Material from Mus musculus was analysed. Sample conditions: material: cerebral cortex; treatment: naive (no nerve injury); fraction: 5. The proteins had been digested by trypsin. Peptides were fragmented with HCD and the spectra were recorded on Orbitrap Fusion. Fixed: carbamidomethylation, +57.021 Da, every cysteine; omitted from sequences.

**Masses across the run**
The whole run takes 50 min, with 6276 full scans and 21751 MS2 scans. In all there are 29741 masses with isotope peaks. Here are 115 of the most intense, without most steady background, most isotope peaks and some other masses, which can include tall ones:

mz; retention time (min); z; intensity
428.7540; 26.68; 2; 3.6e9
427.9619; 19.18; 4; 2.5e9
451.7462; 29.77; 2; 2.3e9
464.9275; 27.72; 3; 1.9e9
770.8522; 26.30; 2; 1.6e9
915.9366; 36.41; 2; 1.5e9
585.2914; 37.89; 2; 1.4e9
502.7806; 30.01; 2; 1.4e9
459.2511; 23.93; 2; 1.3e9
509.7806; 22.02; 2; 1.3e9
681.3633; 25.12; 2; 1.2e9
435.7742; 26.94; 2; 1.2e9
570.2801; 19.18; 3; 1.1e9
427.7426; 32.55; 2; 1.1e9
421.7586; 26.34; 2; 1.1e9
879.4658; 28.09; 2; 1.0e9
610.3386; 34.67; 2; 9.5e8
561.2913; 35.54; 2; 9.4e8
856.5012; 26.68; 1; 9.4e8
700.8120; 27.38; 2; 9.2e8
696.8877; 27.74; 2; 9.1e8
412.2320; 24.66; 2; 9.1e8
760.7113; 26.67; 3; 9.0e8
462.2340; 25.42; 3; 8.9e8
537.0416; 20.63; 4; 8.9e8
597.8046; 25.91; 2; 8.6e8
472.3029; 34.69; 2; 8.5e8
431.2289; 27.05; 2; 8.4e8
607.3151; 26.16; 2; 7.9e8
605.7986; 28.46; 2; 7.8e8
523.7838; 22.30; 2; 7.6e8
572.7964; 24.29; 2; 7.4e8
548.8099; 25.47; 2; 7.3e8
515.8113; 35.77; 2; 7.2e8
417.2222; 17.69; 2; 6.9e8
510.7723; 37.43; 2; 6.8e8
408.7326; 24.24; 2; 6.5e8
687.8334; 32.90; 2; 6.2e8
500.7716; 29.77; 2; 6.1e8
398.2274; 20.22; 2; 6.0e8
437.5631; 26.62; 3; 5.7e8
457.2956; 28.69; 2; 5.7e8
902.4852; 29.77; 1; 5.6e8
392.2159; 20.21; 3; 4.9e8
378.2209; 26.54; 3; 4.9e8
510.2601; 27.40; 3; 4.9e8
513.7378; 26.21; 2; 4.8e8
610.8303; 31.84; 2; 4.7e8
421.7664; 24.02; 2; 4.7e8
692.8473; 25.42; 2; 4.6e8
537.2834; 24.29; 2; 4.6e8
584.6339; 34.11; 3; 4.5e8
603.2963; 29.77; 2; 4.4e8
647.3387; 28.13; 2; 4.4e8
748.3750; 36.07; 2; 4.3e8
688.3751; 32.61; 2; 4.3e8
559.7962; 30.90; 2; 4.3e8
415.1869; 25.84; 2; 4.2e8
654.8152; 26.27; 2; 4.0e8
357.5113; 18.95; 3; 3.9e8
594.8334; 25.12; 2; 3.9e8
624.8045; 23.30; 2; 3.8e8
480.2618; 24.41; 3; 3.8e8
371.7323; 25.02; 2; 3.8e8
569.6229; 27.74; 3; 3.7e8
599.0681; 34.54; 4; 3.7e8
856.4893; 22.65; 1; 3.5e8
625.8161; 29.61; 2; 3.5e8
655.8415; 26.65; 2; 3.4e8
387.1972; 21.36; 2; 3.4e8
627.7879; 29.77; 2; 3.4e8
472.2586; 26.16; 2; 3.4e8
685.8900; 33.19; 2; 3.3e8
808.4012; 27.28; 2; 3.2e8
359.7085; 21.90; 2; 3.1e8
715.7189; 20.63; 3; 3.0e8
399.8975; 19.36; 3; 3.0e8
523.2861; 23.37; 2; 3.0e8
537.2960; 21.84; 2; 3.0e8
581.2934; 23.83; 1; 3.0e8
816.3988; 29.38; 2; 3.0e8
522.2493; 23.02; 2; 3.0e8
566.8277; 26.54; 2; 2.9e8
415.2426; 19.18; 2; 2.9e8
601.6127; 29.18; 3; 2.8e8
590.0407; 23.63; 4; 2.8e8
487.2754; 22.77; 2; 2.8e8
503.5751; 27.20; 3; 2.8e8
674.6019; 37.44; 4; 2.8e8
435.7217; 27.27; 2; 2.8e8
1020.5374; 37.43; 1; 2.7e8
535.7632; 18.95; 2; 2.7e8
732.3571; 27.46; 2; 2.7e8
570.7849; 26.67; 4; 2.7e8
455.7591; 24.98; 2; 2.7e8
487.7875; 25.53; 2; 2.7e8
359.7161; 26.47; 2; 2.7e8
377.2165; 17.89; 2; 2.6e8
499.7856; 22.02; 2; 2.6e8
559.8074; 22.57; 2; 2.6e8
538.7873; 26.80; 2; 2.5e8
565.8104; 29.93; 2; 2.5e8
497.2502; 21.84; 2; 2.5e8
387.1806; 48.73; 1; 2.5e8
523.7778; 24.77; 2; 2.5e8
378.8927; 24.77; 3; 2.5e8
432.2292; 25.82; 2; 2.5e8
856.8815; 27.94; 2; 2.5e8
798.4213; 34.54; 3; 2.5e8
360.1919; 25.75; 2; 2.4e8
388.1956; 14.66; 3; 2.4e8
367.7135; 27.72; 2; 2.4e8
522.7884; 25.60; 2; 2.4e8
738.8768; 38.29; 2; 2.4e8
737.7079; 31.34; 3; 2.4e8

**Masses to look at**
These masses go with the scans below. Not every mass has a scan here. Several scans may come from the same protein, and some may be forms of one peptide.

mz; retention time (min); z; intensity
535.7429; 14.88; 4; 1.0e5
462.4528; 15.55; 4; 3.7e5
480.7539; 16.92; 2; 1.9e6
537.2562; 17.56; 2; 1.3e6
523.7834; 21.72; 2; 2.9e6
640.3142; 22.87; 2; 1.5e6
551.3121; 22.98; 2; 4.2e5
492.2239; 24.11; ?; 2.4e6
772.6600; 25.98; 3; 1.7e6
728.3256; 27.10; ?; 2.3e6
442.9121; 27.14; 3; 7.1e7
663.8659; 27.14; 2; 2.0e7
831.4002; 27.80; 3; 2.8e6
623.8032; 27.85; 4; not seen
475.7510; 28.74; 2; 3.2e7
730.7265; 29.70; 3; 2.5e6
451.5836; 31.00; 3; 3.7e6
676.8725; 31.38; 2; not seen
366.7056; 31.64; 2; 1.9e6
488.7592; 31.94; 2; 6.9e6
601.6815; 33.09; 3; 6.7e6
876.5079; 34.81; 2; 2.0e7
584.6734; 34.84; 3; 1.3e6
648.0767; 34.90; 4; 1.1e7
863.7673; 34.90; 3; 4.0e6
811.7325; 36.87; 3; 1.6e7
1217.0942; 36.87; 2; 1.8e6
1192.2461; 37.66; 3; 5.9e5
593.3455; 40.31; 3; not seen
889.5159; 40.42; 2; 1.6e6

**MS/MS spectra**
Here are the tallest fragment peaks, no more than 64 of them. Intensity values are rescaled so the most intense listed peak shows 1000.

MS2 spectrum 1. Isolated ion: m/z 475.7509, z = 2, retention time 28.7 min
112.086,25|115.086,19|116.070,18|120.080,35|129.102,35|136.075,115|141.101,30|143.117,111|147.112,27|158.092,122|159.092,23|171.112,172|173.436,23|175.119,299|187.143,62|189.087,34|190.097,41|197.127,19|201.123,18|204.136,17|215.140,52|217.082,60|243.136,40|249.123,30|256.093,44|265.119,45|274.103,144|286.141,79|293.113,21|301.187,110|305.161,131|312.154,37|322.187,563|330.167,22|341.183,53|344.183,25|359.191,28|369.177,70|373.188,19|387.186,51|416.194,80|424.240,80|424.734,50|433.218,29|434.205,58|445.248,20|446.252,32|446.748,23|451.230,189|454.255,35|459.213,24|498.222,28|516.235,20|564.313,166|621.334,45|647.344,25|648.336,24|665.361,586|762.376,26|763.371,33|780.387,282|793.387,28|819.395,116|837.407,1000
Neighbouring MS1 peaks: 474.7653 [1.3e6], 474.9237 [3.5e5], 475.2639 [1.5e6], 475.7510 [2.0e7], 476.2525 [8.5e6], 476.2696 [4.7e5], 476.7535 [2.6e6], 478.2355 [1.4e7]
Peptide matches:
1. IGDTIEFR 99%
Fragment assignments:
m/z 112.086: Imm-R-NH3
m/z 120.080: Imm-F
m/z 143.117: a2
m/z 158.092: y1-NH3
m/z 171.112: b2
m/z 175.119: y1
m/z 187.143: internal-TI-CO
m/z 189.087: internal-DT-CO
m/z 197.127: internal-TI-H2O
m/z 215.140: internal-TI
m/z 217.082: internal-DT
m/z 243.136: internal-IE
m/z 256.093: internal-GDT-H2O
m/z 274.103: internal-GDT
m/z 286.141: b3
m/z 305.161: y2-NH3
m/z 312.154: internal-DTI-H2O
m/z 322.187: y2
m/z 330.167: internal-DTI
m/z 344.183: internal-TIE
m/z 359.191: a4
m/z 369.177: b4-H2O
m/z 387.186: b4
m/z 433.218: y3-H2O
m/z 434.205: y3-NH3
m/z 451.230: y3
m/z 564.313: y4
m/z 647.344: y5-H2O
m/z 648.336: y5-NH3
m/z 665.361: y5
m/z 762.376: y6-H2O
m/z 780.387: y6
m/z 819.395: y7-H2O
m/z 837.407: y7

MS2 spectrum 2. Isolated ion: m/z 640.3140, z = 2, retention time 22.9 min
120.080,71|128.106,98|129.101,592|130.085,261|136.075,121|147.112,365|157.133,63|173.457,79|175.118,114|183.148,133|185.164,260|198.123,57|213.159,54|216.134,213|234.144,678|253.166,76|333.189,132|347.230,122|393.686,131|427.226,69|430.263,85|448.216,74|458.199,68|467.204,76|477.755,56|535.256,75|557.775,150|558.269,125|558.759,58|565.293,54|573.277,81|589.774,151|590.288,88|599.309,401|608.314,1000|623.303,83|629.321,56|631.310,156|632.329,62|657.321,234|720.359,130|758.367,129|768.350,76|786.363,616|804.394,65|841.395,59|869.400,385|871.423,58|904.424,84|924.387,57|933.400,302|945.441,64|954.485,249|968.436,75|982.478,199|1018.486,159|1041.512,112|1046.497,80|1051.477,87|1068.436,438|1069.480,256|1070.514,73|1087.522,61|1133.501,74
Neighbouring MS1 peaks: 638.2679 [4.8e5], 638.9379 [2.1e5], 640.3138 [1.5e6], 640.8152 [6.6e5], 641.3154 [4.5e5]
Peptide matches:
1. (+42.01)-LRDTEEM(+15.99)LSK 70%
Fragment assignments:
m/z 128.106: a1
m/z 129.101: y1-H2O
m/z 130.085: y1-NH3
m/z 147.112: y1
m/z 216.134: y2-H2O
m/z 234.144: y2
m/z 347.230: y3
m/z 393.686: b6²⁺
m/z 427.226: b3
m/z 430.263: y4-CH4SO
m/z 458.199: b7-H2O²⁺
m/z 467.204: b7²⁺
m/z 608.314: precursor-CH4SO²⁺
m/z 623.303: y5
m/z 631.310: precursor-H2O²⁺
m/z 657.321: b5
m/z 758.367: a6
m/z 768.350: b6-H2O
m/z 786.363: b6
m/z 869.400: b7-CH4SO
m/z 904.424: y8-CH4SO
m/z 933.400: b7
m/z 968.436: y8
m/z 1018.486: a8
m/z 1046.497: b8
m/z 1133.501: b9

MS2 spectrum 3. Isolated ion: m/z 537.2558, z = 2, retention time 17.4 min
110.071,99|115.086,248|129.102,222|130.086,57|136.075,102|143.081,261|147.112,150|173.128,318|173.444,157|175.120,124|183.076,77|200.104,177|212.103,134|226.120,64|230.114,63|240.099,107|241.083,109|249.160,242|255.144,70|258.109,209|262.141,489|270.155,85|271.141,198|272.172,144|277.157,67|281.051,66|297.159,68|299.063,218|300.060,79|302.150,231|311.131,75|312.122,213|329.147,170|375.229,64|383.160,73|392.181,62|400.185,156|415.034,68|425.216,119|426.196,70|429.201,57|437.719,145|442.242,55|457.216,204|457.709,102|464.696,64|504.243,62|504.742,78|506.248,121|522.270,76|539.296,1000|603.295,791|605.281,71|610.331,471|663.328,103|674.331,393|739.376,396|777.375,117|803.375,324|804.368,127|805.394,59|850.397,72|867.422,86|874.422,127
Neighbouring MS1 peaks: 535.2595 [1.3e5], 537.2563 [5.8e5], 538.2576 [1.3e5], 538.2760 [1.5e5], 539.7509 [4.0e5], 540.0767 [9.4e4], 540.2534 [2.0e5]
Peptide matches:
1. AAQEAPSM(+15.99)PR 99%
Fragment assignments:
m/z 115.086: a2
m/z 143.081: b2
m/z 175.120: y1
m/z 255.144: y2-NH3
m/z 271.141: b3
m/z 272.172: y2
m/z 302.150: y5²⁺
m/z 329.147: internal-AQE
m/z 383.160: b4-NH3
m/z 400.185: b4
m/z 442.242: y4-CH4SO
m/z 457.216: y8-H2O²⁺
m/z 457.709: y8-NH3²⁺
m/z 539.296: y5-CH4SO
m/z 603.295: y5
m/z 610.331: y6-CH4SO
m/z 674.331: y6
m/z 739.376: y7-CH4SO
m/z 803.375: y7

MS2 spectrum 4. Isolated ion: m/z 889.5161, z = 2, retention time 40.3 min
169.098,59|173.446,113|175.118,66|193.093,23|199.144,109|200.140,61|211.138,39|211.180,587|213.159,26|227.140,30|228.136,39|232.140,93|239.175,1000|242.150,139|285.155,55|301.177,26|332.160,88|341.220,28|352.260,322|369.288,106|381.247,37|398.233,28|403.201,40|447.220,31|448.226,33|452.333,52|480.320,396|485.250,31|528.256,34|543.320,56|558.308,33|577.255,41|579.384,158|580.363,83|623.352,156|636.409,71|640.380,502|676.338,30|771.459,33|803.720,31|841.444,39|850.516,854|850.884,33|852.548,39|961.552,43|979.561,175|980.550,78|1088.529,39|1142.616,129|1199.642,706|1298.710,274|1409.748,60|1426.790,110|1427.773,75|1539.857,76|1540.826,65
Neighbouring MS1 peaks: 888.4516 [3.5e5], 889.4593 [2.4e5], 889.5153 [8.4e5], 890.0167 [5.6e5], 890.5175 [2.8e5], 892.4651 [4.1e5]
Peptide matches:
1. (+26.02)-VLIQVGYEPLPPTIGR 90%
Fragment assignments:
m/z 175.118: y1
m/z 200.140: internal-QV-CO
m/z 211.180: a2
m/z 228.136: internal-QV
m/z 232.140: y2
m/z 239.175: b2
m/z 242.150: internal-IQ
m/z 285.155: internal-QVG
m/z 341.220: internal-IQV
m/z 352.260: b3
m/z 480.320: b4
m/z 543.320: y5
m/z 579.384: b5
m/z 623.352: y6-NH3
m/z 636.409: b6
m/z 640.380: y6
m/z 850.516: y8
m/z 961.552: y9-H2O
m/z 979.561: y9
m/z 1142.616: y10
m/z 1199.642: y11
m/z 1298.710: y12
m/z 1409.748: y13-NH3
m/z 1426.790: y13
m/z 1539.857: y14

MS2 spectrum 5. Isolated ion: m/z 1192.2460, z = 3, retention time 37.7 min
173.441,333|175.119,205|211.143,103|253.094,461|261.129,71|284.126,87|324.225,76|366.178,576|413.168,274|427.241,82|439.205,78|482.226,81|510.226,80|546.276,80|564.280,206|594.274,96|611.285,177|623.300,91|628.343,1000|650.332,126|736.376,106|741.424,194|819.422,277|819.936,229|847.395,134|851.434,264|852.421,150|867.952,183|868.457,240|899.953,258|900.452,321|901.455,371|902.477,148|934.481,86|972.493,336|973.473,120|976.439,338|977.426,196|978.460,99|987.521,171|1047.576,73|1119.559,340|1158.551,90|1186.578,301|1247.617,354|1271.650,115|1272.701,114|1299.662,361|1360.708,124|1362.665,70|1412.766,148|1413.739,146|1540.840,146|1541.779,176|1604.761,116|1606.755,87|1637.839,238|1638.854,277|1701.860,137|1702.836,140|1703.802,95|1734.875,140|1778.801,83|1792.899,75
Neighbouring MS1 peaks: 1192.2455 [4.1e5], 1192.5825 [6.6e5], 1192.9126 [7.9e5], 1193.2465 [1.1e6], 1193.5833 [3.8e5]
Peptide matches:
1. DHLPTPGEEPLILM(+15.99)CGPPPM(+15.99)IQFACLPNLER 99%
Fragment assignments:
m/z 175.119: y1
m/z 211.143: internal-LP
m/z 253.094: b2
m/z 261.129: internal-LM(+15.99)
m/z 284.126: internal-PGE
m/z 366.178: b3
m/z 413.168: internal-PGEE
m/z 439.205: internal-PPPM(+15.99)
m/z 482.226: internal-PTPGE
m/z 564.280: b5
m/z 623.300: internal-PGEEPL
m/z 628.343: y5
m/z 650.332: b12²⁺
m/z 741.424: y6
m/z 847.395: b8
m/z 851.434: y14²⁺
m/z 867.952: y15-CH4SO²⁺
m/z 868.457: y15-CH4SO²⁺ isotope
m/z 899.953: y15²⁺
m/z 900.452: y15²⁺ isotope
m/z 901.455: y7
m/z 972.493: y8
m/z 976.439: b9
m/z 1119.559: y9
m/z 1186.578: b11
m/z 1247.617: y10
m/z 1299.662: b12
m/z 1360.708: y11
m/z 1541.779: b14-H2O
m/z 1701.860: y14

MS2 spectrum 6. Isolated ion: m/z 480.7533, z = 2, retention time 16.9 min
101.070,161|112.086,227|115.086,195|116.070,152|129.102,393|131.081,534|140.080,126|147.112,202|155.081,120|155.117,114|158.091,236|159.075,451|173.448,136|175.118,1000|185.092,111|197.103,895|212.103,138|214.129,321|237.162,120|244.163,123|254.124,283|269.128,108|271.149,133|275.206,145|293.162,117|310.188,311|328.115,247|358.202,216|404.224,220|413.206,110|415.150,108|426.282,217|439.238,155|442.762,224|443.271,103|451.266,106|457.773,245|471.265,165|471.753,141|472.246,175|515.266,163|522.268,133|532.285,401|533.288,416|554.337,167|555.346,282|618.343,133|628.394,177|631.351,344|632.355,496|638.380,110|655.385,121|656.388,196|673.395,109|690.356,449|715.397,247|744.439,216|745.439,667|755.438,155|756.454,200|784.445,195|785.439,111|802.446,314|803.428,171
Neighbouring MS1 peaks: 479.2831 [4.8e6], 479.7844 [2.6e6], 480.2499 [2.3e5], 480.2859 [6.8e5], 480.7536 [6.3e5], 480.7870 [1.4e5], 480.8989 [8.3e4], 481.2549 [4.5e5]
Peptide matches:
1. SASPDDIKK 85%
Fragment assignments:
m/z 129.102: y1-H2O
m/z 131.081: a2
m/z 147.112: y1
m/z 159.075: b2
m/z 275.206: y2
m/z 358.202: y6²⁺
m/z 618.343: y5
m/z 715.397: y6
Probably co-isolated: GRLVQTQR, 2+, precursor 479.28. Ions: y1 175.118, b2 214.129, y3 404.224, b4 426.282, y4 532.285, b5 554.337, y5 631.351, b6 655.385

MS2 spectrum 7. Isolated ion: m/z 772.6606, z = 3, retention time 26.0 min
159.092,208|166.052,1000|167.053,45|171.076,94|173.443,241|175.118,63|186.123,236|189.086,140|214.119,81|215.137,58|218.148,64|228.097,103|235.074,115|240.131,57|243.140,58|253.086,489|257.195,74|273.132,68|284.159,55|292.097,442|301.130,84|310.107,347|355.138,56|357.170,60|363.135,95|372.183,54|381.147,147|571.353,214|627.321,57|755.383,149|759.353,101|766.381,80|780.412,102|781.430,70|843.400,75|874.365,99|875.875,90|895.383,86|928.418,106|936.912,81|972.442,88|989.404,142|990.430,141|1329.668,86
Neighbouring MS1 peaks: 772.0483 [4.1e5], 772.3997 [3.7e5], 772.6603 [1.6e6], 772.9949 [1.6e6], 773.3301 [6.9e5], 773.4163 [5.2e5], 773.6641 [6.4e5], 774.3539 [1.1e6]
Peptide matches:
1. KKEEEDDDM(+15.99)KELENWAGSM(+15.99) 90%
Fragment assignments:
m/z 159.092: Imm-W
m/z 166.052: y1
m/z 167.053: y1 isotope
m/z 189.086: y2-CH4SO
m/z 235.074: y2-H2O
m/z 253.086: y2
m/z 257.195: b2
m/z 273.132: internal-NW-CO
m/z 292.097: y3-H2O
m/z 301.130: internal-NW
m/z 310.107: y3
m/z 363.135: y4-H2O
m/z 381.147: y4
m/z 759.353: b6
m/z 874.365: b7
m/z 989.404: b8

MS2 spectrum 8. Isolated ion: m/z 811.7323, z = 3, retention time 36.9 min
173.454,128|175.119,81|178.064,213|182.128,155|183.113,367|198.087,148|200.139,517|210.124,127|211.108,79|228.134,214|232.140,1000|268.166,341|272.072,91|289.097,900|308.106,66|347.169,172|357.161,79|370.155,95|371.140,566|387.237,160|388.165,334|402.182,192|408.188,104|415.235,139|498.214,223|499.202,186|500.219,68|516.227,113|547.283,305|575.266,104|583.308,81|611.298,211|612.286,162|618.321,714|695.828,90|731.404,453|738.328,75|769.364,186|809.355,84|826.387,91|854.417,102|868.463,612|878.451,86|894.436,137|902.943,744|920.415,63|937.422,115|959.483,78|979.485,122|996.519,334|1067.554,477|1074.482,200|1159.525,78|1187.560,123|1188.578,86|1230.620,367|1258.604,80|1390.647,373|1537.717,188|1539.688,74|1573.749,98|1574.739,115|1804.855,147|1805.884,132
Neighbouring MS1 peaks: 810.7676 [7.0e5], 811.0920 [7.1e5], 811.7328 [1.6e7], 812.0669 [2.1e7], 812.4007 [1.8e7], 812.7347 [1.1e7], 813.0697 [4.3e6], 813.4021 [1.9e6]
Peptide matches:
1. QVCQLPGLFCYAQHIASIDGR 99%
Fragment assignments:
m/z 175.119: y1
m/z 200.139: a2
m/z 210.124: b2-H2O
m/z 211.108: b2-NH3
m/z 228.134: b2
m/z 232.140: y2
m/z 268.166: internal-LPG
m/z 289.097: internal-CQ
m/z 308.106: internal-FC
m/z 347.169: y3
m/z 370.155: b3-H2O
m/z 371.140: b3-NH3
m/z 388.165: b3
m/z 402.182: internal-CQL
m/z 415.235: internal-PGLF
m/z 498.214: b4-H2O
m/z 499.202: b4-NH3
m/z 516.227: b4
m/z 547.283: y5
m/z 575.266: internal-PGLFC
m/z 611.298: b5-H2O
m/z 612.286: b5-NH3
m/z 618.321: y6
m/z 695.828: y12²⁺
m/z 731.404: y7
m/z 738.328: internal-PGLFCY
m/z 769.364: y13²⁺
m/z 854.417: y15²⁺
m/z 868.463: y8
m/z 878.451: b8-H2O
m/z 894.436: y16-NH3²⁺
m/z 902.943: y16²⁺
m/z 959.483: y17²⁺
m/z 979.485: y9-NH3
m/z 996.519: y9
m/z 1067.554: y10
m/z 1230.620: y11
m/z 1390.647: y12
m/z 1537.717: y13

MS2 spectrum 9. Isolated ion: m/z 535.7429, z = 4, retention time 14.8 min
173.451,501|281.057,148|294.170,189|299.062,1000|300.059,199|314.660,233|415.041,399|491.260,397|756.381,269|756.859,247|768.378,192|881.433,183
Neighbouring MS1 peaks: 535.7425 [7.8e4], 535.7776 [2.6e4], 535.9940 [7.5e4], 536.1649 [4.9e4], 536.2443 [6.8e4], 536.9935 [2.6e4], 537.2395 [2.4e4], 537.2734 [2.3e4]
Peptide matches:
1. HRHPLDHECSGEGHQTSR 60%
Fragment assignments:
m/z 294.170: b2
m/z 314.660: y5²⁺
m/z 491.260: y4
m/z 756.381: b6

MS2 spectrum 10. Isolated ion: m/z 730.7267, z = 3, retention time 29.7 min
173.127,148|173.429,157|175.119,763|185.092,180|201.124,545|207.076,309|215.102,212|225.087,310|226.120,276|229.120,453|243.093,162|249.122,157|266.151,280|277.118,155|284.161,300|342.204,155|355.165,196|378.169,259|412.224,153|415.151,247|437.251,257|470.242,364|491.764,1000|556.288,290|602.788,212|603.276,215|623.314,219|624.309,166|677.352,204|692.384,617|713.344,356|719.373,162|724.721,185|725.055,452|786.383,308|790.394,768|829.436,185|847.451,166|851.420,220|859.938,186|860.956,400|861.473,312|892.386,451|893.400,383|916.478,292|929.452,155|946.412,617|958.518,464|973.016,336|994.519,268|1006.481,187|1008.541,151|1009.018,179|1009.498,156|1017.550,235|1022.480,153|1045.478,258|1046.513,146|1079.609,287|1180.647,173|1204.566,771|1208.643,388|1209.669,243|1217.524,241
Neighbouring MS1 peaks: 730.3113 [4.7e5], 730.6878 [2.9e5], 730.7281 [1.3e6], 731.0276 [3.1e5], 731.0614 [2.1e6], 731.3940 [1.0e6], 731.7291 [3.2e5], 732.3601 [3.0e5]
Peptide matches:
1. DILLRPELEELRNEHSAR 99%
Fragment assignments:
m/z 175.119: y1
m/z 201.124: a2
m/z 229.120: b2
m/z 342.204: b3
m/z 470.242: y4
m/z 491.764: y8²⁺
m/z 556.288: y9²⁺
m/z 677.352: y11²⁺
m/z 692.384: y17³⁺
m/z 713.344: y6
m/z 724.721: precursor-H2O³⁺
m/z 725.055: precursor-NH3³⁺
m/z 790.394: y13²⁺
m/z 851.420: y7-H2O
m/z 859.938: y14-NH3²⁺
m/z 860.956: b14²⁺
m/z 916.478: y15-NH3²⁺
m/z 973.016: b16²⁺
m/z 1008.541: b17²⁺
m/z 1079.609: b9
m/z 1208.643: b10

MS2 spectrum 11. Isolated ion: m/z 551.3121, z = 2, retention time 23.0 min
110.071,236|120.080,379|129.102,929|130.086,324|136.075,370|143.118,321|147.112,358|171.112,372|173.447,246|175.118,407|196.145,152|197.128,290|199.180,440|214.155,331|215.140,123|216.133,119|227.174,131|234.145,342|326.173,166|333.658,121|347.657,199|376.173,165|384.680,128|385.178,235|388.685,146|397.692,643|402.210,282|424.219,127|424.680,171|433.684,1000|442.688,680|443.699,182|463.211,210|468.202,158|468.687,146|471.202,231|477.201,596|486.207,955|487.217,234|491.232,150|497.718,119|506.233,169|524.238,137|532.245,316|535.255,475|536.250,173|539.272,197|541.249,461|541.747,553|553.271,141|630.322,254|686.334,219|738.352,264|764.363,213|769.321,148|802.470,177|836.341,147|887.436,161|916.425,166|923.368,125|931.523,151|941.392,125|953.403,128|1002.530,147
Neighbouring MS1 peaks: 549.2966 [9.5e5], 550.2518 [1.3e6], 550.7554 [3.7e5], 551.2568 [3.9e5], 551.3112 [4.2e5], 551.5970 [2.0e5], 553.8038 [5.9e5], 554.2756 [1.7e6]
Peptide matches:
1. VAEGLELKDK 90%
Fragment assignments:
m/z 129.102: y1-H2O
m/z 130.086: y1-NH3
m/z 143.118: a2
m/z 147.112: y1
m/z 171.112: b2
m/z 802.470: y7
m/z 931.523: y8
m/z 1002.530: y9

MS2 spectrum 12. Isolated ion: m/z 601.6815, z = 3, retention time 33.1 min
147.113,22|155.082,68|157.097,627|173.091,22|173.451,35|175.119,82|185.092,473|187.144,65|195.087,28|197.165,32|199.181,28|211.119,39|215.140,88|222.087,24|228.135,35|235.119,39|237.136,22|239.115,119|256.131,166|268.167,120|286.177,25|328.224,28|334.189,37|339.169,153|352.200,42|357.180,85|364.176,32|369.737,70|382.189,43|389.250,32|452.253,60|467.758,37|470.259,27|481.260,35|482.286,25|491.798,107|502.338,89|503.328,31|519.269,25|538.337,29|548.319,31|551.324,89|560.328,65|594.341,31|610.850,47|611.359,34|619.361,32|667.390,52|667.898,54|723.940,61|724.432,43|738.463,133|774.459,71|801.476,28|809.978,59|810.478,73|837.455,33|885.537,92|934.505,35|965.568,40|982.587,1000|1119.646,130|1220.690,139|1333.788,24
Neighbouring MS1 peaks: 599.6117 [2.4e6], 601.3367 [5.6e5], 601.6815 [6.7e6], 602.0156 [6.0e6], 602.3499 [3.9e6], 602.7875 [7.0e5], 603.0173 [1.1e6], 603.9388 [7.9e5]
Peptide matches:
1. (+26.02)-SAATLITHPFHVITLR 80%
Fragment assignments:
m/z 155.082: internal-AT-H2O
m/z 157.097: a2
m/z 173.091: internal-AT
m/z 175.119: y1
m/z 185.092: b2
m/z 187.144: internal-TL-CO
m/z 211.119: internal-TH-CO
m/z 215.140: internal-TL
m/z 228.135: a3
m/z 235.119: internal-HP
m/z 237.136: internal-HV
m/z 239.115: internal-TH
m/z 256.131: b3
m/z 268.167: internal-ATL-H2O
m/z 286.177: internal-ATL
m/z 328.224: internal-TLI
m/z 334.189: internal-ITH-H2O
m/z 339.169: b4-H2O
m/z 352.200: internal-ITH
m/z 357.180: b4
m/z 369.737: y6²⁺
m/z 382.189: internal-HPF
m/z 389.250: y3
m/z 452.253: b5-H2O
m/z 470.259: b5
m/z 481.260: internal-PFHV
m/z 491.798: y8²⁺
m/z 502.338: y4
m/z 551.324: y9-H2O²⁺
m/z 560.328: y9²⁺
m/z 594.341: internal-PFHVI
m/z 610.850: y10²⁺
m/z 667.390: y11²⁺
m/z 667.898: y11²⁺ isotope
m/z 723.940: y12²⁺
m/z 738.463: y6
m/z 774.459: y13²⁺
m/z 801.476: y14-NH3²⁺
m/z 809.978: y14²⁺
m/z 810.478: y14²⁺ isotope
m/z 885.537: y7
m/z 965.568: y8-NH3
m/z 982.587: y8
m/z 1119.646: y9
m/z 1220.690: y10
m/z 1333.788: y11

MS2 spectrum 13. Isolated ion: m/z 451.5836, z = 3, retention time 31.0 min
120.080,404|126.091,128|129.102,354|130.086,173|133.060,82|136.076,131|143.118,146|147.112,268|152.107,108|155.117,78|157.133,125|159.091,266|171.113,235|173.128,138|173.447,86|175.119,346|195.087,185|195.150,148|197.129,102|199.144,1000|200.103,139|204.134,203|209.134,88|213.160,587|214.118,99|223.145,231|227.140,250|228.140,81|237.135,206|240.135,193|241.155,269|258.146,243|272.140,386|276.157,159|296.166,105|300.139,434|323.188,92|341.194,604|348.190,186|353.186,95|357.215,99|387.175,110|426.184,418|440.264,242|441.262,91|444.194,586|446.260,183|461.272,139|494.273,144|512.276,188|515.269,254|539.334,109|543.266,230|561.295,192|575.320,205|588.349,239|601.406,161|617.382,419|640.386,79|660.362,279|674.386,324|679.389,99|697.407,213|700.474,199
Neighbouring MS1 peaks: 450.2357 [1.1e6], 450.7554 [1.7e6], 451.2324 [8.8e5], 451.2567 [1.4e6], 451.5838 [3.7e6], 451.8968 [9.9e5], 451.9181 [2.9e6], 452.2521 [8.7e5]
Peptide matches:
1. (+26.02)-LCSGVLGTVVHGK 90%
Fragment assignments:
m/z 129.102: y1-H2O
m/z 130.086: y1-NH3
m/z 147.112: y1
m/z 204.134: y2
m/z 240.135: internal-GTV-H2O
m/z 258.146: internal-GTV
m/z 272.140: a2
m/z 300.139: b2
m/z 323.188: y3-H2O
m/z 341.194: y3
m/z 357.215: internal-SGVL
m/z 387.175: b3
m/z 426.184: b4-H2O
m/z 440.264: y4
m/z 444.194: b4
m/z 515.269: a5
m/z 539.334: y5
m/z 543.266: b5
m/z 575.320: b11²⁺
m/z 640.386: y6
m/z 679.389: y7-H2O
m/z 697.407: y7

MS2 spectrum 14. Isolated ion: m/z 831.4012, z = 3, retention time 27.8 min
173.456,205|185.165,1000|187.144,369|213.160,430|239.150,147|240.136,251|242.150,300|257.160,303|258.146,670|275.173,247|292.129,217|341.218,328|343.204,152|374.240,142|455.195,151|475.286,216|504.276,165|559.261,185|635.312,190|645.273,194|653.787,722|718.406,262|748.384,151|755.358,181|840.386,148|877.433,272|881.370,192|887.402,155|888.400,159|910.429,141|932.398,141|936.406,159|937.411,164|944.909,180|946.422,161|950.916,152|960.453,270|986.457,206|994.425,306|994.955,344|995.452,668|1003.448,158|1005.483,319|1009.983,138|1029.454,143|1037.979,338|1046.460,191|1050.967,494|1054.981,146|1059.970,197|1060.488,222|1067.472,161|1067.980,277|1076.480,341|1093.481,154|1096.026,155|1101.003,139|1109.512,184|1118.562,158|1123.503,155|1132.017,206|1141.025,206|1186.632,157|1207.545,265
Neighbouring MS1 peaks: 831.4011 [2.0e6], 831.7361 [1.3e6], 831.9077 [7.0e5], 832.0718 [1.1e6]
Peptide matches:
1. VLQYYQESEKPEELGSVTVQK with a calcium ion in place of two protons (+37.947 Da) (unlocalised) 40%
Fragment assignments:
m/z 185.165: a2
m/z 213.160: b2
m/z 242.150: internal-LQ
m/z 257.160: y2-H2O
m/z 258.146: y2-NH3
m/z 275.173: y2
m/z 292.129: internal-QY
m/z 341.218: b3
m/z 374.240: y3
m/z 475.286: y4
m/z 504.276: b4
m/z 645.273: b10-NH3²⁺
m/z 653.787: b10²⁺
m/z 718.406: y7
m/z 840.386: y15-H2O²⁺
m/z 950.916: b16-H2O²⁺
m/z 986.457: y17-NH3²⁺
m/z 994.955: y17²⁺
m/z 995.452: y17²⁺ isotope
m/z 1050.967: b18-H2O²⁺
m/z 1059.970: b18²⁺
m/z 1067.472: y18-H2O²⁺
m/z 1067.980: y18-NH3²⁺
m/z 1076.480: y18²⁺
m/z 1101.003: b19-NH3²⁺
m/z 1109.512: b19²⁺
m/z 1132.017: y19-NH3²⁺
m/z 1186.632: y11

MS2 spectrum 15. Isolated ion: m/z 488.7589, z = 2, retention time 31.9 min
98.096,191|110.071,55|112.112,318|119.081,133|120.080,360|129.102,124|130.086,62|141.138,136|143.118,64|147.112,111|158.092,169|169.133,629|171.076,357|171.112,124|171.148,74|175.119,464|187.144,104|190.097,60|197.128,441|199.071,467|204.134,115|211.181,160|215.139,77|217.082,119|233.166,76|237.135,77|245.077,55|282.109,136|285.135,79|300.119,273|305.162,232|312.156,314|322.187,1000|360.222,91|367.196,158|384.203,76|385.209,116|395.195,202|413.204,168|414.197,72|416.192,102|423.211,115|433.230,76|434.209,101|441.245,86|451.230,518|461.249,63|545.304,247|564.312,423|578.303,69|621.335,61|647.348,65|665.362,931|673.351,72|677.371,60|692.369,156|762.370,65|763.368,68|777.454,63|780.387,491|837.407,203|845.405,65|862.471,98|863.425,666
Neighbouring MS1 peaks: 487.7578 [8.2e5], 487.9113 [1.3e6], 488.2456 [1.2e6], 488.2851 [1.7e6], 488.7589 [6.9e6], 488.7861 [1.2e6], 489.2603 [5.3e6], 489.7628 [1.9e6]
Against scan 1, the neutral mass is about 26.02 Da heavier. Recurring here: that scan's y1, y2, y3, y4, y5, y6 and y7. Moved by the same mass: that scan's b2 to 197.128, b3 to 312.156, b4 to 413.204.
Peptide matches:
1. (+26.02)-IGDTIEFR 85%
Fragment assignments:
m/z 112.112: a1
m/z 120.080: Imm-F
m/z 158.092: y1-NH3
m/z 169.133: a2
m/z 175.119: y1
m/z 187.144: internal-TI-CO
m/z 197.128: b2
m/z 199.071: internal-DT-H2O
m/z 215.139: internal-TI
m/z 217.082: internal-DT
m/z 305.162: y2-NH3
m/z 312.156: b3
m/z 322.187: y2
m/z 385.209: a4
m/z 395.195: b4-H2O
m/z 413.204: b4
m/z 451.230: y3
m/z 564.312: y4
m/z 647.348: y5-H2O
m/z 665.362: y5
m/z 762.370: y6-H2O
m/z 763.368: y6-NH3
m/z 780.387: y6
m/z 837.407: y7

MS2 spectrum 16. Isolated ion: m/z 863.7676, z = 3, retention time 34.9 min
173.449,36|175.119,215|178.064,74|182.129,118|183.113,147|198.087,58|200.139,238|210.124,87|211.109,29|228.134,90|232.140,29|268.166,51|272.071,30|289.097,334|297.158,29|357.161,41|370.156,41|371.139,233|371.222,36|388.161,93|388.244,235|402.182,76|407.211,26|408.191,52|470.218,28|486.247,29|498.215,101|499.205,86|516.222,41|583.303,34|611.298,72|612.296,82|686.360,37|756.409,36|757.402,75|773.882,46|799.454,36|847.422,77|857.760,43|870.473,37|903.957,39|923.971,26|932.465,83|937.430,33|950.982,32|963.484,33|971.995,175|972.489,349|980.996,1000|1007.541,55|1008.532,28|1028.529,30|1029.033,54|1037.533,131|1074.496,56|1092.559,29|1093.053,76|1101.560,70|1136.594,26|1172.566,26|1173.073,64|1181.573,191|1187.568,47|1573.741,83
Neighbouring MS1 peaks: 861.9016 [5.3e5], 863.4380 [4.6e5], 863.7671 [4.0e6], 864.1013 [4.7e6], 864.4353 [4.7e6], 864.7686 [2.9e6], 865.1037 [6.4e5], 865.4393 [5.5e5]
Relative to scan 8, the neutral mass is about 156.11 Da heavier. Recurring here: that scan's b2, b3, b4 and y1. Shifted by that mass, divided by the ion's charge: that scan's y2 to 388.244 (y3 here), y12²⁺ to 773.882 (y13²⁺ here), y13²⁺ to 847.422 (y14²⁺ here), y15²⁺ to 932.465 (y16²⁺ here), y16²⁺ to 980.996 (y17²⁺ here).
Peptide matches:
1. QVCQLPGLFCYAQHIASIDGRR 90%
Fragment assignments:
m/z 175.119: y1
m/z 200.139: a2
m/z 210.124: b2-H2O
m/z 211.109: b2-NH3
m/z 228.134: b2
m/z 268.166: internal-LPG
m/z 289.097: internal-CQ
m/z 370.156: b3-H2O
m/z 371.139: b3-NH3
m/z 371.222: y3-NH3
m/z 388.161: b3
m/z 388.244: y3
m/z 402.182: internal-CQL
m/z 486.247: y4-NH3
m/z 498.215: b4-H2O
m/z 499.205: b4-NH3
m/z 516.222: b4
m/z 611.298: b5-H2O
m/z 686.360: y6-NH3
m/z 756.409: y7-H2O
m/z 757.402: y7-NH3
m/z 773.882: y13²⁺
m/z 847.422: y14²⁺
m/z 857.760: precursor-H2O³⁺
m/z 870.473: y8-NH3
m/z 903.957: y15²⁺
m/z 932.465: y16²⁺
m/z 971.995: y17-H2O²⁺
m/z 972.489: y17-NH3²⁺
m/z 980.996: y17²⁺
m/z 1007.541: y9-NH3
m/z 1028.529: y18-H2O²⁺
m/z 1029.033: y18-NH3²⁺
m/z 1037.533: y18²⁺
m/z 1092.559: y19-H2O²⁺
m/z 1093.053: y19-NH3²⁺
m/z 1101.560: y19²⁺
m/z 1172.566: y20-H2O²⁺
m/z 1173.073: y20-NH3²⁺
m/z 1181.573: y20²⁺

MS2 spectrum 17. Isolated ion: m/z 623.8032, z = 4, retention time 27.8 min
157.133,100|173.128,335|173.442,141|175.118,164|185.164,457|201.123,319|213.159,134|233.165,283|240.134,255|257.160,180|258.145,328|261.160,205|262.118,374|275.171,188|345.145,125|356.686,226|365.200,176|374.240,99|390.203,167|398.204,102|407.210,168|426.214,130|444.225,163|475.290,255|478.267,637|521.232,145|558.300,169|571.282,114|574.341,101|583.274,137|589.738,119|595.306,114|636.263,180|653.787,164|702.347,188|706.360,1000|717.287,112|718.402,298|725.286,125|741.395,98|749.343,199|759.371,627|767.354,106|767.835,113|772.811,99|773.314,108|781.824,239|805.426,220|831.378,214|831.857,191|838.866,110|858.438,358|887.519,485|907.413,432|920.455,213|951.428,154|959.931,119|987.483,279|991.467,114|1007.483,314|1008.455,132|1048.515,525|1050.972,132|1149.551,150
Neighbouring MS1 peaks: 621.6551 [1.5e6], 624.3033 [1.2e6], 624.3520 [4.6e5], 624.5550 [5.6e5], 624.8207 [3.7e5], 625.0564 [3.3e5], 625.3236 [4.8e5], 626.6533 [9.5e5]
Peptide matches:
1. VLQYYQESEKPEELGSVTVQK with a calcium ion in place of two protons (+37.947 Da); the site is not settled 40%
Fragment assignments:
m/z 185.164: a2
m/z 213.159: b2
m/z 257.160: y2-H2O
m/z 258.145: y2-NH3
m/z 275.171: y2
m/z 374.240: y3
m/z 475.290: y4
m/z 653.787: b10²⁺
m/z 718.402: y7
m/z 907.413: b15-H2O²⁺
m/z 951.428: b16-NH3²⁺
m/z 959.931: b16²⁺
m/z 1050.972: b18-H2O²⁺

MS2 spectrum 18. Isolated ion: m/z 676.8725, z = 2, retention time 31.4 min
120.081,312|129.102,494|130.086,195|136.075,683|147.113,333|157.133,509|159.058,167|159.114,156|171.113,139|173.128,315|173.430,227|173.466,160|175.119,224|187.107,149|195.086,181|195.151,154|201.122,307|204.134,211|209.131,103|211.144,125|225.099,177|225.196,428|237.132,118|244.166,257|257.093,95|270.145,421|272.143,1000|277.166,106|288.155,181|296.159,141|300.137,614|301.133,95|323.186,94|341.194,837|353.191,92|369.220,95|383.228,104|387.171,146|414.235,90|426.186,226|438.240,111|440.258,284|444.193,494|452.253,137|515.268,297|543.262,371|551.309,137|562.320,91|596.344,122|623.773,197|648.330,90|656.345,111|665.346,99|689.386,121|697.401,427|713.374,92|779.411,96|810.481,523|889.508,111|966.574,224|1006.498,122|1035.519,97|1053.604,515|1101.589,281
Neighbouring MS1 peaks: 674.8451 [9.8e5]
Same neutral mass as scan 13, at another charge and at about the same time. Shared peaks include that scan's b3, b4, b5, y1, y2, y3, y4 and y7.
Peptide matches:
1. (+26.02)-LCSGVLGTVVHGK 90%
Fragment assignments:
m/z 129.102: y1-H2O
m/z 130.086: y1-NH3
m/z 147.113: y1
m/z 171.113: internal-LG
m/z 173.128: internal-TV-CO
m/z 187.107: y2-NH3
m/z 195.086: internal-HG
m/z 201.122: internal-TV
m/z 204.134: y2
m/z 272.143: a2
m/z 300.137: b2
m/z 341.194: y3
m/z 387.171: b3
m/z 426.186: b4-H2O
m/z 440.258: y4
m/z 444.193: b4
m/z 515.268: a5
m/z 543.262: b5
m/z 656.345: b6
m/z 697.401: y7
m/z 713.374: b7
m/z 810.481: y8
m/z 966.574: y10
m/z 1053.604: y11

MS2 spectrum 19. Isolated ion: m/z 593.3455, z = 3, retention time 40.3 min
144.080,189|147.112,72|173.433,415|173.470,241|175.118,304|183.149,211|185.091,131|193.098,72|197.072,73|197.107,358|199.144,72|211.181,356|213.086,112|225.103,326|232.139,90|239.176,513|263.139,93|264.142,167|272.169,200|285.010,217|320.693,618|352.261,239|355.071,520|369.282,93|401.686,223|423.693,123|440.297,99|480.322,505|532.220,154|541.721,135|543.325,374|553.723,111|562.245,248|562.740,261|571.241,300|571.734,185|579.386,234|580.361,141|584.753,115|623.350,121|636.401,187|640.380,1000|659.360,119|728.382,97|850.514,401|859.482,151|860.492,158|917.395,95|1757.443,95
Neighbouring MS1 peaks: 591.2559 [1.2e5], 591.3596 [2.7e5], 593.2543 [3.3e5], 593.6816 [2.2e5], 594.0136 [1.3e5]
The same neutral mass as scan 4, in a different charge state and at about the same time. The peaks in common include that scan's b4, b5, b6, y1, y2, y5, y6 and y8.
Peptide matches:
1. (+26.02)-VLIQVGYEPLPPTIGR 90%
Fragment assignments:
m/z 175.118: y1
m/z 211.181: a2
m/z 232.139: y2
m/z 239.176: b2
m/z 272.169: y5²⁺
m/z 320.693: y6²⁺
m/z 352.261: b3
m/z 480.322: b4
m/z 543.325: y5
m/z 579.386: b5
m/z 623.350: y6-NH3
m/z 636.401: b6
m/z 640.380: y6
m/z 850.514: y8

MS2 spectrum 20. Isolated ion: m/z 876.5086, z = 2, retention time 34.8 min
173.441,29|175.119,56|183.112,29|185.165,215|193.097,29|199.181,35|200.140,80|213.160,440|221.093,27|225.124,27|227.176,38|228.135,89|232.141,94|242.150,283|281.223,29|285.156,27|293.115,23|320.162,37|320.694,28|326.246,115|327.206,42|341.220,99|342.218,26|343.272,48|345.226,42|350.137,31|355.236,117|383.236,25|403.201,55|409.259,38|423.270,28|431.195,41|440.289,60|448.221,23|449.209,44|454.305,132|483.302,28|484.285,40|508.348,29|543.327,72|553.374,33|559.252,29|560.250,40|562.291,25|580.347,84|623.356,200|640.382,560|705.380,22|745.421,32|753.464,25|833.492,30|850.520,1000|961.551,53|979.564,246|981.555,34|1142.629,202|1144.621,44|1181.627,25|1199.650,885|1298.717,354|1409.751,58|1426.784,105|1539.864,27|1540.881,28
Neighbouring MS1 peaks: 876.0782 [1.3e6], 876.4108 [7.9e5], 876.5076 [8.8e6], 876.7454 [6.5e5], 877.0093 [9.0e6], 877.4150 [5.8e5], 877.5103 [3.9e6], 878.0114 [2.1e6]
Against scan 19, the neutral mass is about 26.01 Da lighter. Recurring here: scan 19's y1, y2, y5, y6 and y8. Moved by the same mass: that scan's b2 to 213.160, b3 to 326.246, b4 to 454.305, b5 to 553.374.
Peptide matches:
1. VLIQVGYEPLPPTIGR 99%
Fragment assignments:
m/z 175.119: y1
m/z 185.165: a2
m/z 193.097: internal-GY-CO
m/z 199.181: internal-LI-CO
m/z 200.140: internal-QV-CO
m/z 213.160: b2
m/z 221.093: internal-GY
m/z 227.176: internal-LI
m/z 228.135: internal-QV
m/z 232.141: y2
m/z 242.150: internal-IQ
m/z 285.156: internal-QVG
m/z 293.115: internal-YE
m/z 320.162: internal-VGY
m/z 326.246: b3
m/z 341.220: internal-IQV
m/z 345.226: y3
m/z 350.137: internal-GYE
m/z 355.236: internal-LIQ
m/z 448.221: internal-QVGY
m/z 449.209: internal-VGYE
m/z 454.305: b4
m/z 543.327: y5
m/z 553.374: b5
m/z 623.356: y6-NH3
m/z 640.382: y6
m/z 705.380: y13-NH3²⁺
m/z 753.464: y7
m/z 833.492: y8-NH3
m/z 850.520: y8
m/z 961.551: y9-H2O
m/z 979.564: y9
m/z 981.555: b9-H2O
m/z 1142.629: y10
m/z 1181.627: y11-H2O
m/z 1199.650: y11
m/z 1298.717: y12
m/z 1409.751: y13-NH3
m/z 1426.784: y13
m/z 1539.864: y14
m/z 1540.881: y14 isotope

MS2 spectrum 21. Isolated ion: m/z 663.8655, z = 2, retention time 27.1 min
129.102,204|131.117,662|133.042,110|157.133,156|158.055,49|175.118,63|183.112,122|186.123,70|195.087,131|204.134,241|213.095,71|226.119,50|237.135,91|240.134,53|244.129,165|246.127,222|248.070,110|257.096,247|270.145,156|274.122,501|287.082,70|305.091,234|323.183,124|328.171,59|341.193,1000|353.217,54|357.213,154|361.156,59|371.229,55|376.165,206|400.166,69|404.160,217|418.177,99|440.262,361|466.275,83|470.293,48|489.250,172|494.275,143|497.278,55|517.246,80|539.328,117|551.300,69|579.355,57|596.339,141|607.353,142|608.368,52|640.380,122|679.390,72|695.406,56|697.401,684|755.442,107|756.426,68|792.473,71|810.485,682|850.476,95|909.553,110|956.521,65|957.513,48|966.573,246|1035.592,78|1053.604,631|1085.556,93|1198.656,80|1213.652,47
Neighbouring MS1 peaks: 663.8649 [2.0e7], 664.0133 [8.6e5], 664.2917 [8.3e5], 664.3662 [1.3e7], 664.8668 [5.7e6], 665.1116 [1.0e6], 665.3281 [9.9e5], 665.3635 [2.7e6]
Relative to scan 13, the neutral mass is about 26.01 Da lighter. Recurring here: that scan's y2, y3, y4, y5, y6 and y7. Moved by the same mass: scan 13's b2 to 274.122, b3 to 361.156, b4 to 418.177, b5 to 517.246.
Peptide matches:
1. LCSGVLGTVVHGK 99%
Fragment assignments:
m/z 129.102: y1-H2O
m/z 133.042: Imm-C(cam)
m/z 186.123: y2-H2O
m/z 195.087: internal-HG
m/z 204.134: y2
m/z 226.119: internal-SGV-H2O
m/z 237.135: internal-VH
m/z 244.129: internal-SGV
m/z 246.127: a2
m/z 248.070: internal-CS
m/z 274.122: b2
m/z 287.082: internal-CSG-H2O
m/z 305.091: internal-CSG
m/z 323.183: y3-H2O
m/z 341.193: y3
m/z 357.213: internal-SGVL
m/z 361.156: b3
m/z 400.166: b4-H2O
m/z 404.160: internal-CSGV
m/z 418.177: b4
m/z 440.262: y4
m/z 489.250: a5
m/z 517.246: b5
m/z 539.328: y5
m/z 640.380: y6
m/z 679.390: y7-H2O
m/z 697.401: y7
m/z 792.473: y8-H2O
m/z 810.485: y8
m/z 909.553: y9
m/z 966.573: y10
m/z 1035.592: y11-H2O
m/z 1053.604: y11
Probably co-isolated: KLENSPLGEALR, 2+, precursor 663.87. Ions: y1 175.118, b3 371.229, y7 755.442, y9 956.521, y10 1085.556

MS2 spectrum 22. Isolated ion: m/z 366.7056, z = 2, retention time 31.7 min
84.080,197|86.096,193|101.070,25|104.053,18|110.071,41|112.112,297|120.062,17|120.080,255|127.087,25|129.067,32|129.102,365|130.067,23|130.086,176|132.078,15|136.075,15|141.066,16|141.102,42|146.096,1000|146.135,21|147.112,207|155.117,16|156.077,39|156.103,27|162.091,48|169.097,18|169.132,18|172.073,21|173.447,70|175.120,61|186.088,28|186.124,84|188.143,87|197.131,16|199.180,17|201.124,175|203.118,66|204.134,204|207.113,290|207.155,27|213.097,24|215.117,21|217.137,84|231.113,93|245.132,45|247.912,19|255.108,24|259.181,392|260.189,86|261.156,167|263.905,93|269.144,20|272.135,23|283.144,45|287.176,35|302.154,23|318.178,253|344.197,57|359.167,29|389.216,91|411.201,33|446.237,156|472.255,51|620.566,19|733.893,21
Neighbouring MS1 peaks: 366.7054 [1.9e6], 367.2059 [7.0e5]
Peptide matches:
1. (+26.02)-LFGAGGGK 90%
Fragment assignments:
m/z 84.080: Imm-K-NH3
m/z 86.096: Imm-L/I
m/z 101.070: internal-GA-CO
m/z 112.112: a1
m/z 120.080: Imm-F
m/z 129.067: internal-GA
m/z 129.102: y1-H2O
m/z 130.086: y1-NH3
m/z 147.112: y1
m/z 172.073: internal-GGG
m/z 186.088: internal-GAG
m/z 186.124: y2-H2O
m/z 204.134: y2
m/z 259.181: a2
m/z 261.156: y3
m/z 287.176: b2
m/z 318.178: y4
m/z 344.197: b3
m/z 389.216: y5
m/z 446.237: y6
m/z 472.255: b5

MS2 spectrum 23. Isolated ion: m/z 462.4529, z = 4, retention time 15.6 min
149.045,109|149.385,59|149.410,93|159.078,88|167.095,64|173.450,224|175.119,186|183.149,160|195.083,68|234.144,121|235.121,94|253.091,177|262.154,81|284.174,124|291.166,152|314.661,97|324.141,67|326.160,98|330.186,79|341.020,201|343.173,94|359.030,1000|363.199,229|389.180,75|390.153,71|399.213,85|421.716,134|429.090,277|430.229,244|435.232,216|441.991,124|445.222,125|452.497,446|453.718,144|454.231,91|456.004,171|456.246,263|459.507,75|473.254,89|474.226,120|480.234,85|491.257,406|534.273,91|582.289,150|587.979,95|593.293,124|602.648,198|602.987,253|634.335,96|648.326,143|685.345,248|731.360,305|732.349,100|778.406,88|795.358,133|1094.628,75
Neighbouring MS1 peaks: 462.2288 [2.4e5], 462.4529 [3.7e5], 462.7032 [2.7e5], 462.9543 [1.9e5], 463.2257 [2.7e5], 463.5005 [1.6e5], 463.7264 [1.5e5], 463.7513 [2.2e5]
Peptide matches:
1. HPLDHECSGEGHQTSR 90%
Fragment assignments:
m/z 175.119: y1
m/z 235.121: b2
m/z 262.154: y2
m/z 314.661: y5²⁺
m/z 343.173: y6²⁺
m/z 363.199: y3
m/z 445.222: b4-H2O
m/z 474.226: y4-NH3
m/z 491.257: y4
m/z 685.345: y6

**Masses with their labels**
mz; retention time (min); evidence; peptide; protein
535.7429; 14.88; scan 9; HRHPLDHECSGEGHQTSR (uncertain); Zfand2b, if the peptide is right
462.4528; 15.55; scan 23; HPLDHECSGEGHQTSR; Zfand2b
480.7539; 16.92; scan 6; SASPDDIKK; Dnajb2
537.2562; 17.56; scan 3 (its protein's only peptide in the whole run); AAQEAPSM(+15.99)PR; Ado (rests on one peptide)
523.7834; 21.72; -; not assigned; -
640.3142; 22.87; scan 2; (+42.01)-LRDTEEM(+15.99)LSK (uncertain); Chmp4b, if the peptide is right
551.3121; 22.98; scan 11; VAEGLELKDK; Tm7sf2
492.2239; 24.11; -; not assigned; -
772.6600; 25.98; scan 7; KKEEEDDDM(+15.99)KELENWAGSM(+15.99); Chmp4b
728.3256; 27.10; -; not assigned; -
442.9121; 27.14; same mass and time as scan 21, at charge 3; LCSGVLGTVVHGK; Mtch2
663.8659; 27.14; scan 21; LCSGVLGTVVHGK; Mtch2
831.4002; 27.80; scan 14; VLQYYQESEKPEELGSVTVQK with a calcium ion in place of two protons (+37.947 Da) (unlocalised) (only a guess); Mtch2, if the peptide is right
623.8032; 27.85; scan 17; VLQYYQESEKPEELGSVTVQK plus a calcium ion in place of two protons (+37.947 Da), site not determined (only a guess); Mtch2, if the peptide is right
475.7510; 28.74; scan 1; IGDTIEFR; Cyb5r3
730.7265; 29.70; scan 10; DILLRPELEELRNEHSAR; Cyb5r3
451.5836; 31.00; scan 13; (+26.02)-LCSGVLGTVVHGK; Mtch2
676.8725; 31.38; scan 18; (+26.02)-LCSGVLGTVVHGK; Mtch2
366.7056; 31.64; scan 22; (+26.02)-LFGAGGGK; Chmp4b
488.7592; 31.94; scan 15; (+26.02)-IGDTIEFR; Cyb5r3
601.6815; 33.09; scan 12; (+26.02)-SAATLITHPFHVITLR (uncertain); Mtch2, if the peptide is right
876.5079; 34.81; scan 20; VLIQVGYEPLPPTIGR; Mtch2
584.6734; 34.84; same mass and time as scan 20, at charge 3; VLIQVGYEPLPPTIGR; Mtch2
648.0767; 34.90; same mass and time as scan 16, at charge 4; QVCQLPGLFCYAQHIASIDGRR; Mtch2
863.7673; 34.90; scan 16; QVCQLPGLFCYAQHIASIDGRR; Mtch2
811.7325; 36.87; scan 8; QVCQLPGLFCYAQHIASIDGR; Mtch2
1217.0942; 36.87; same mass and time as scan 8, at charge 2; QVCQLPGLFCYAQHIASIDGR; Mtch2
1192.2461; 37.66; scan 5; DHLPTPGEEPLILM(+15.99)CGPPPM(+15.99)IQFACLPNLER; Cyb5r3
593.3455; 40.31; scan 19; (+26.02)-VLIQVGYEPLPPTIGR; Mtch2
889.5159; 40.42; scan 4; (+26.02)-VLIQVGYEPLPPTIGR; Mtch2

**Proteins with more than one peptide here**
- Scans 1, 5, 10 and 15: 3 peptides of NADH-cytochrome b5 reductase 3 (Cyb5r3, Q9DCN2). These scans cover residues 136-143, 215-232 and 260-290 of its 301 residues.
- Scans 4, 8, 13, 16, 18, 19, 20 and 21: 4 peptides of Mitochondrial carrier homolog 2 (Mtch2, Q791V5). These scans cover residues 26-41, 47-68 and 78-90 of its 303 residues. Scans 12, 14 and 17 may belong here too.
- Scans 7 and 22: 2 peptides of Charged multivesicular body protein 4b (Chmp4b, Q9D8B3). These scans cover residues 7-14 and 206-224 of its 224 residues. Scan 2 may belong here too.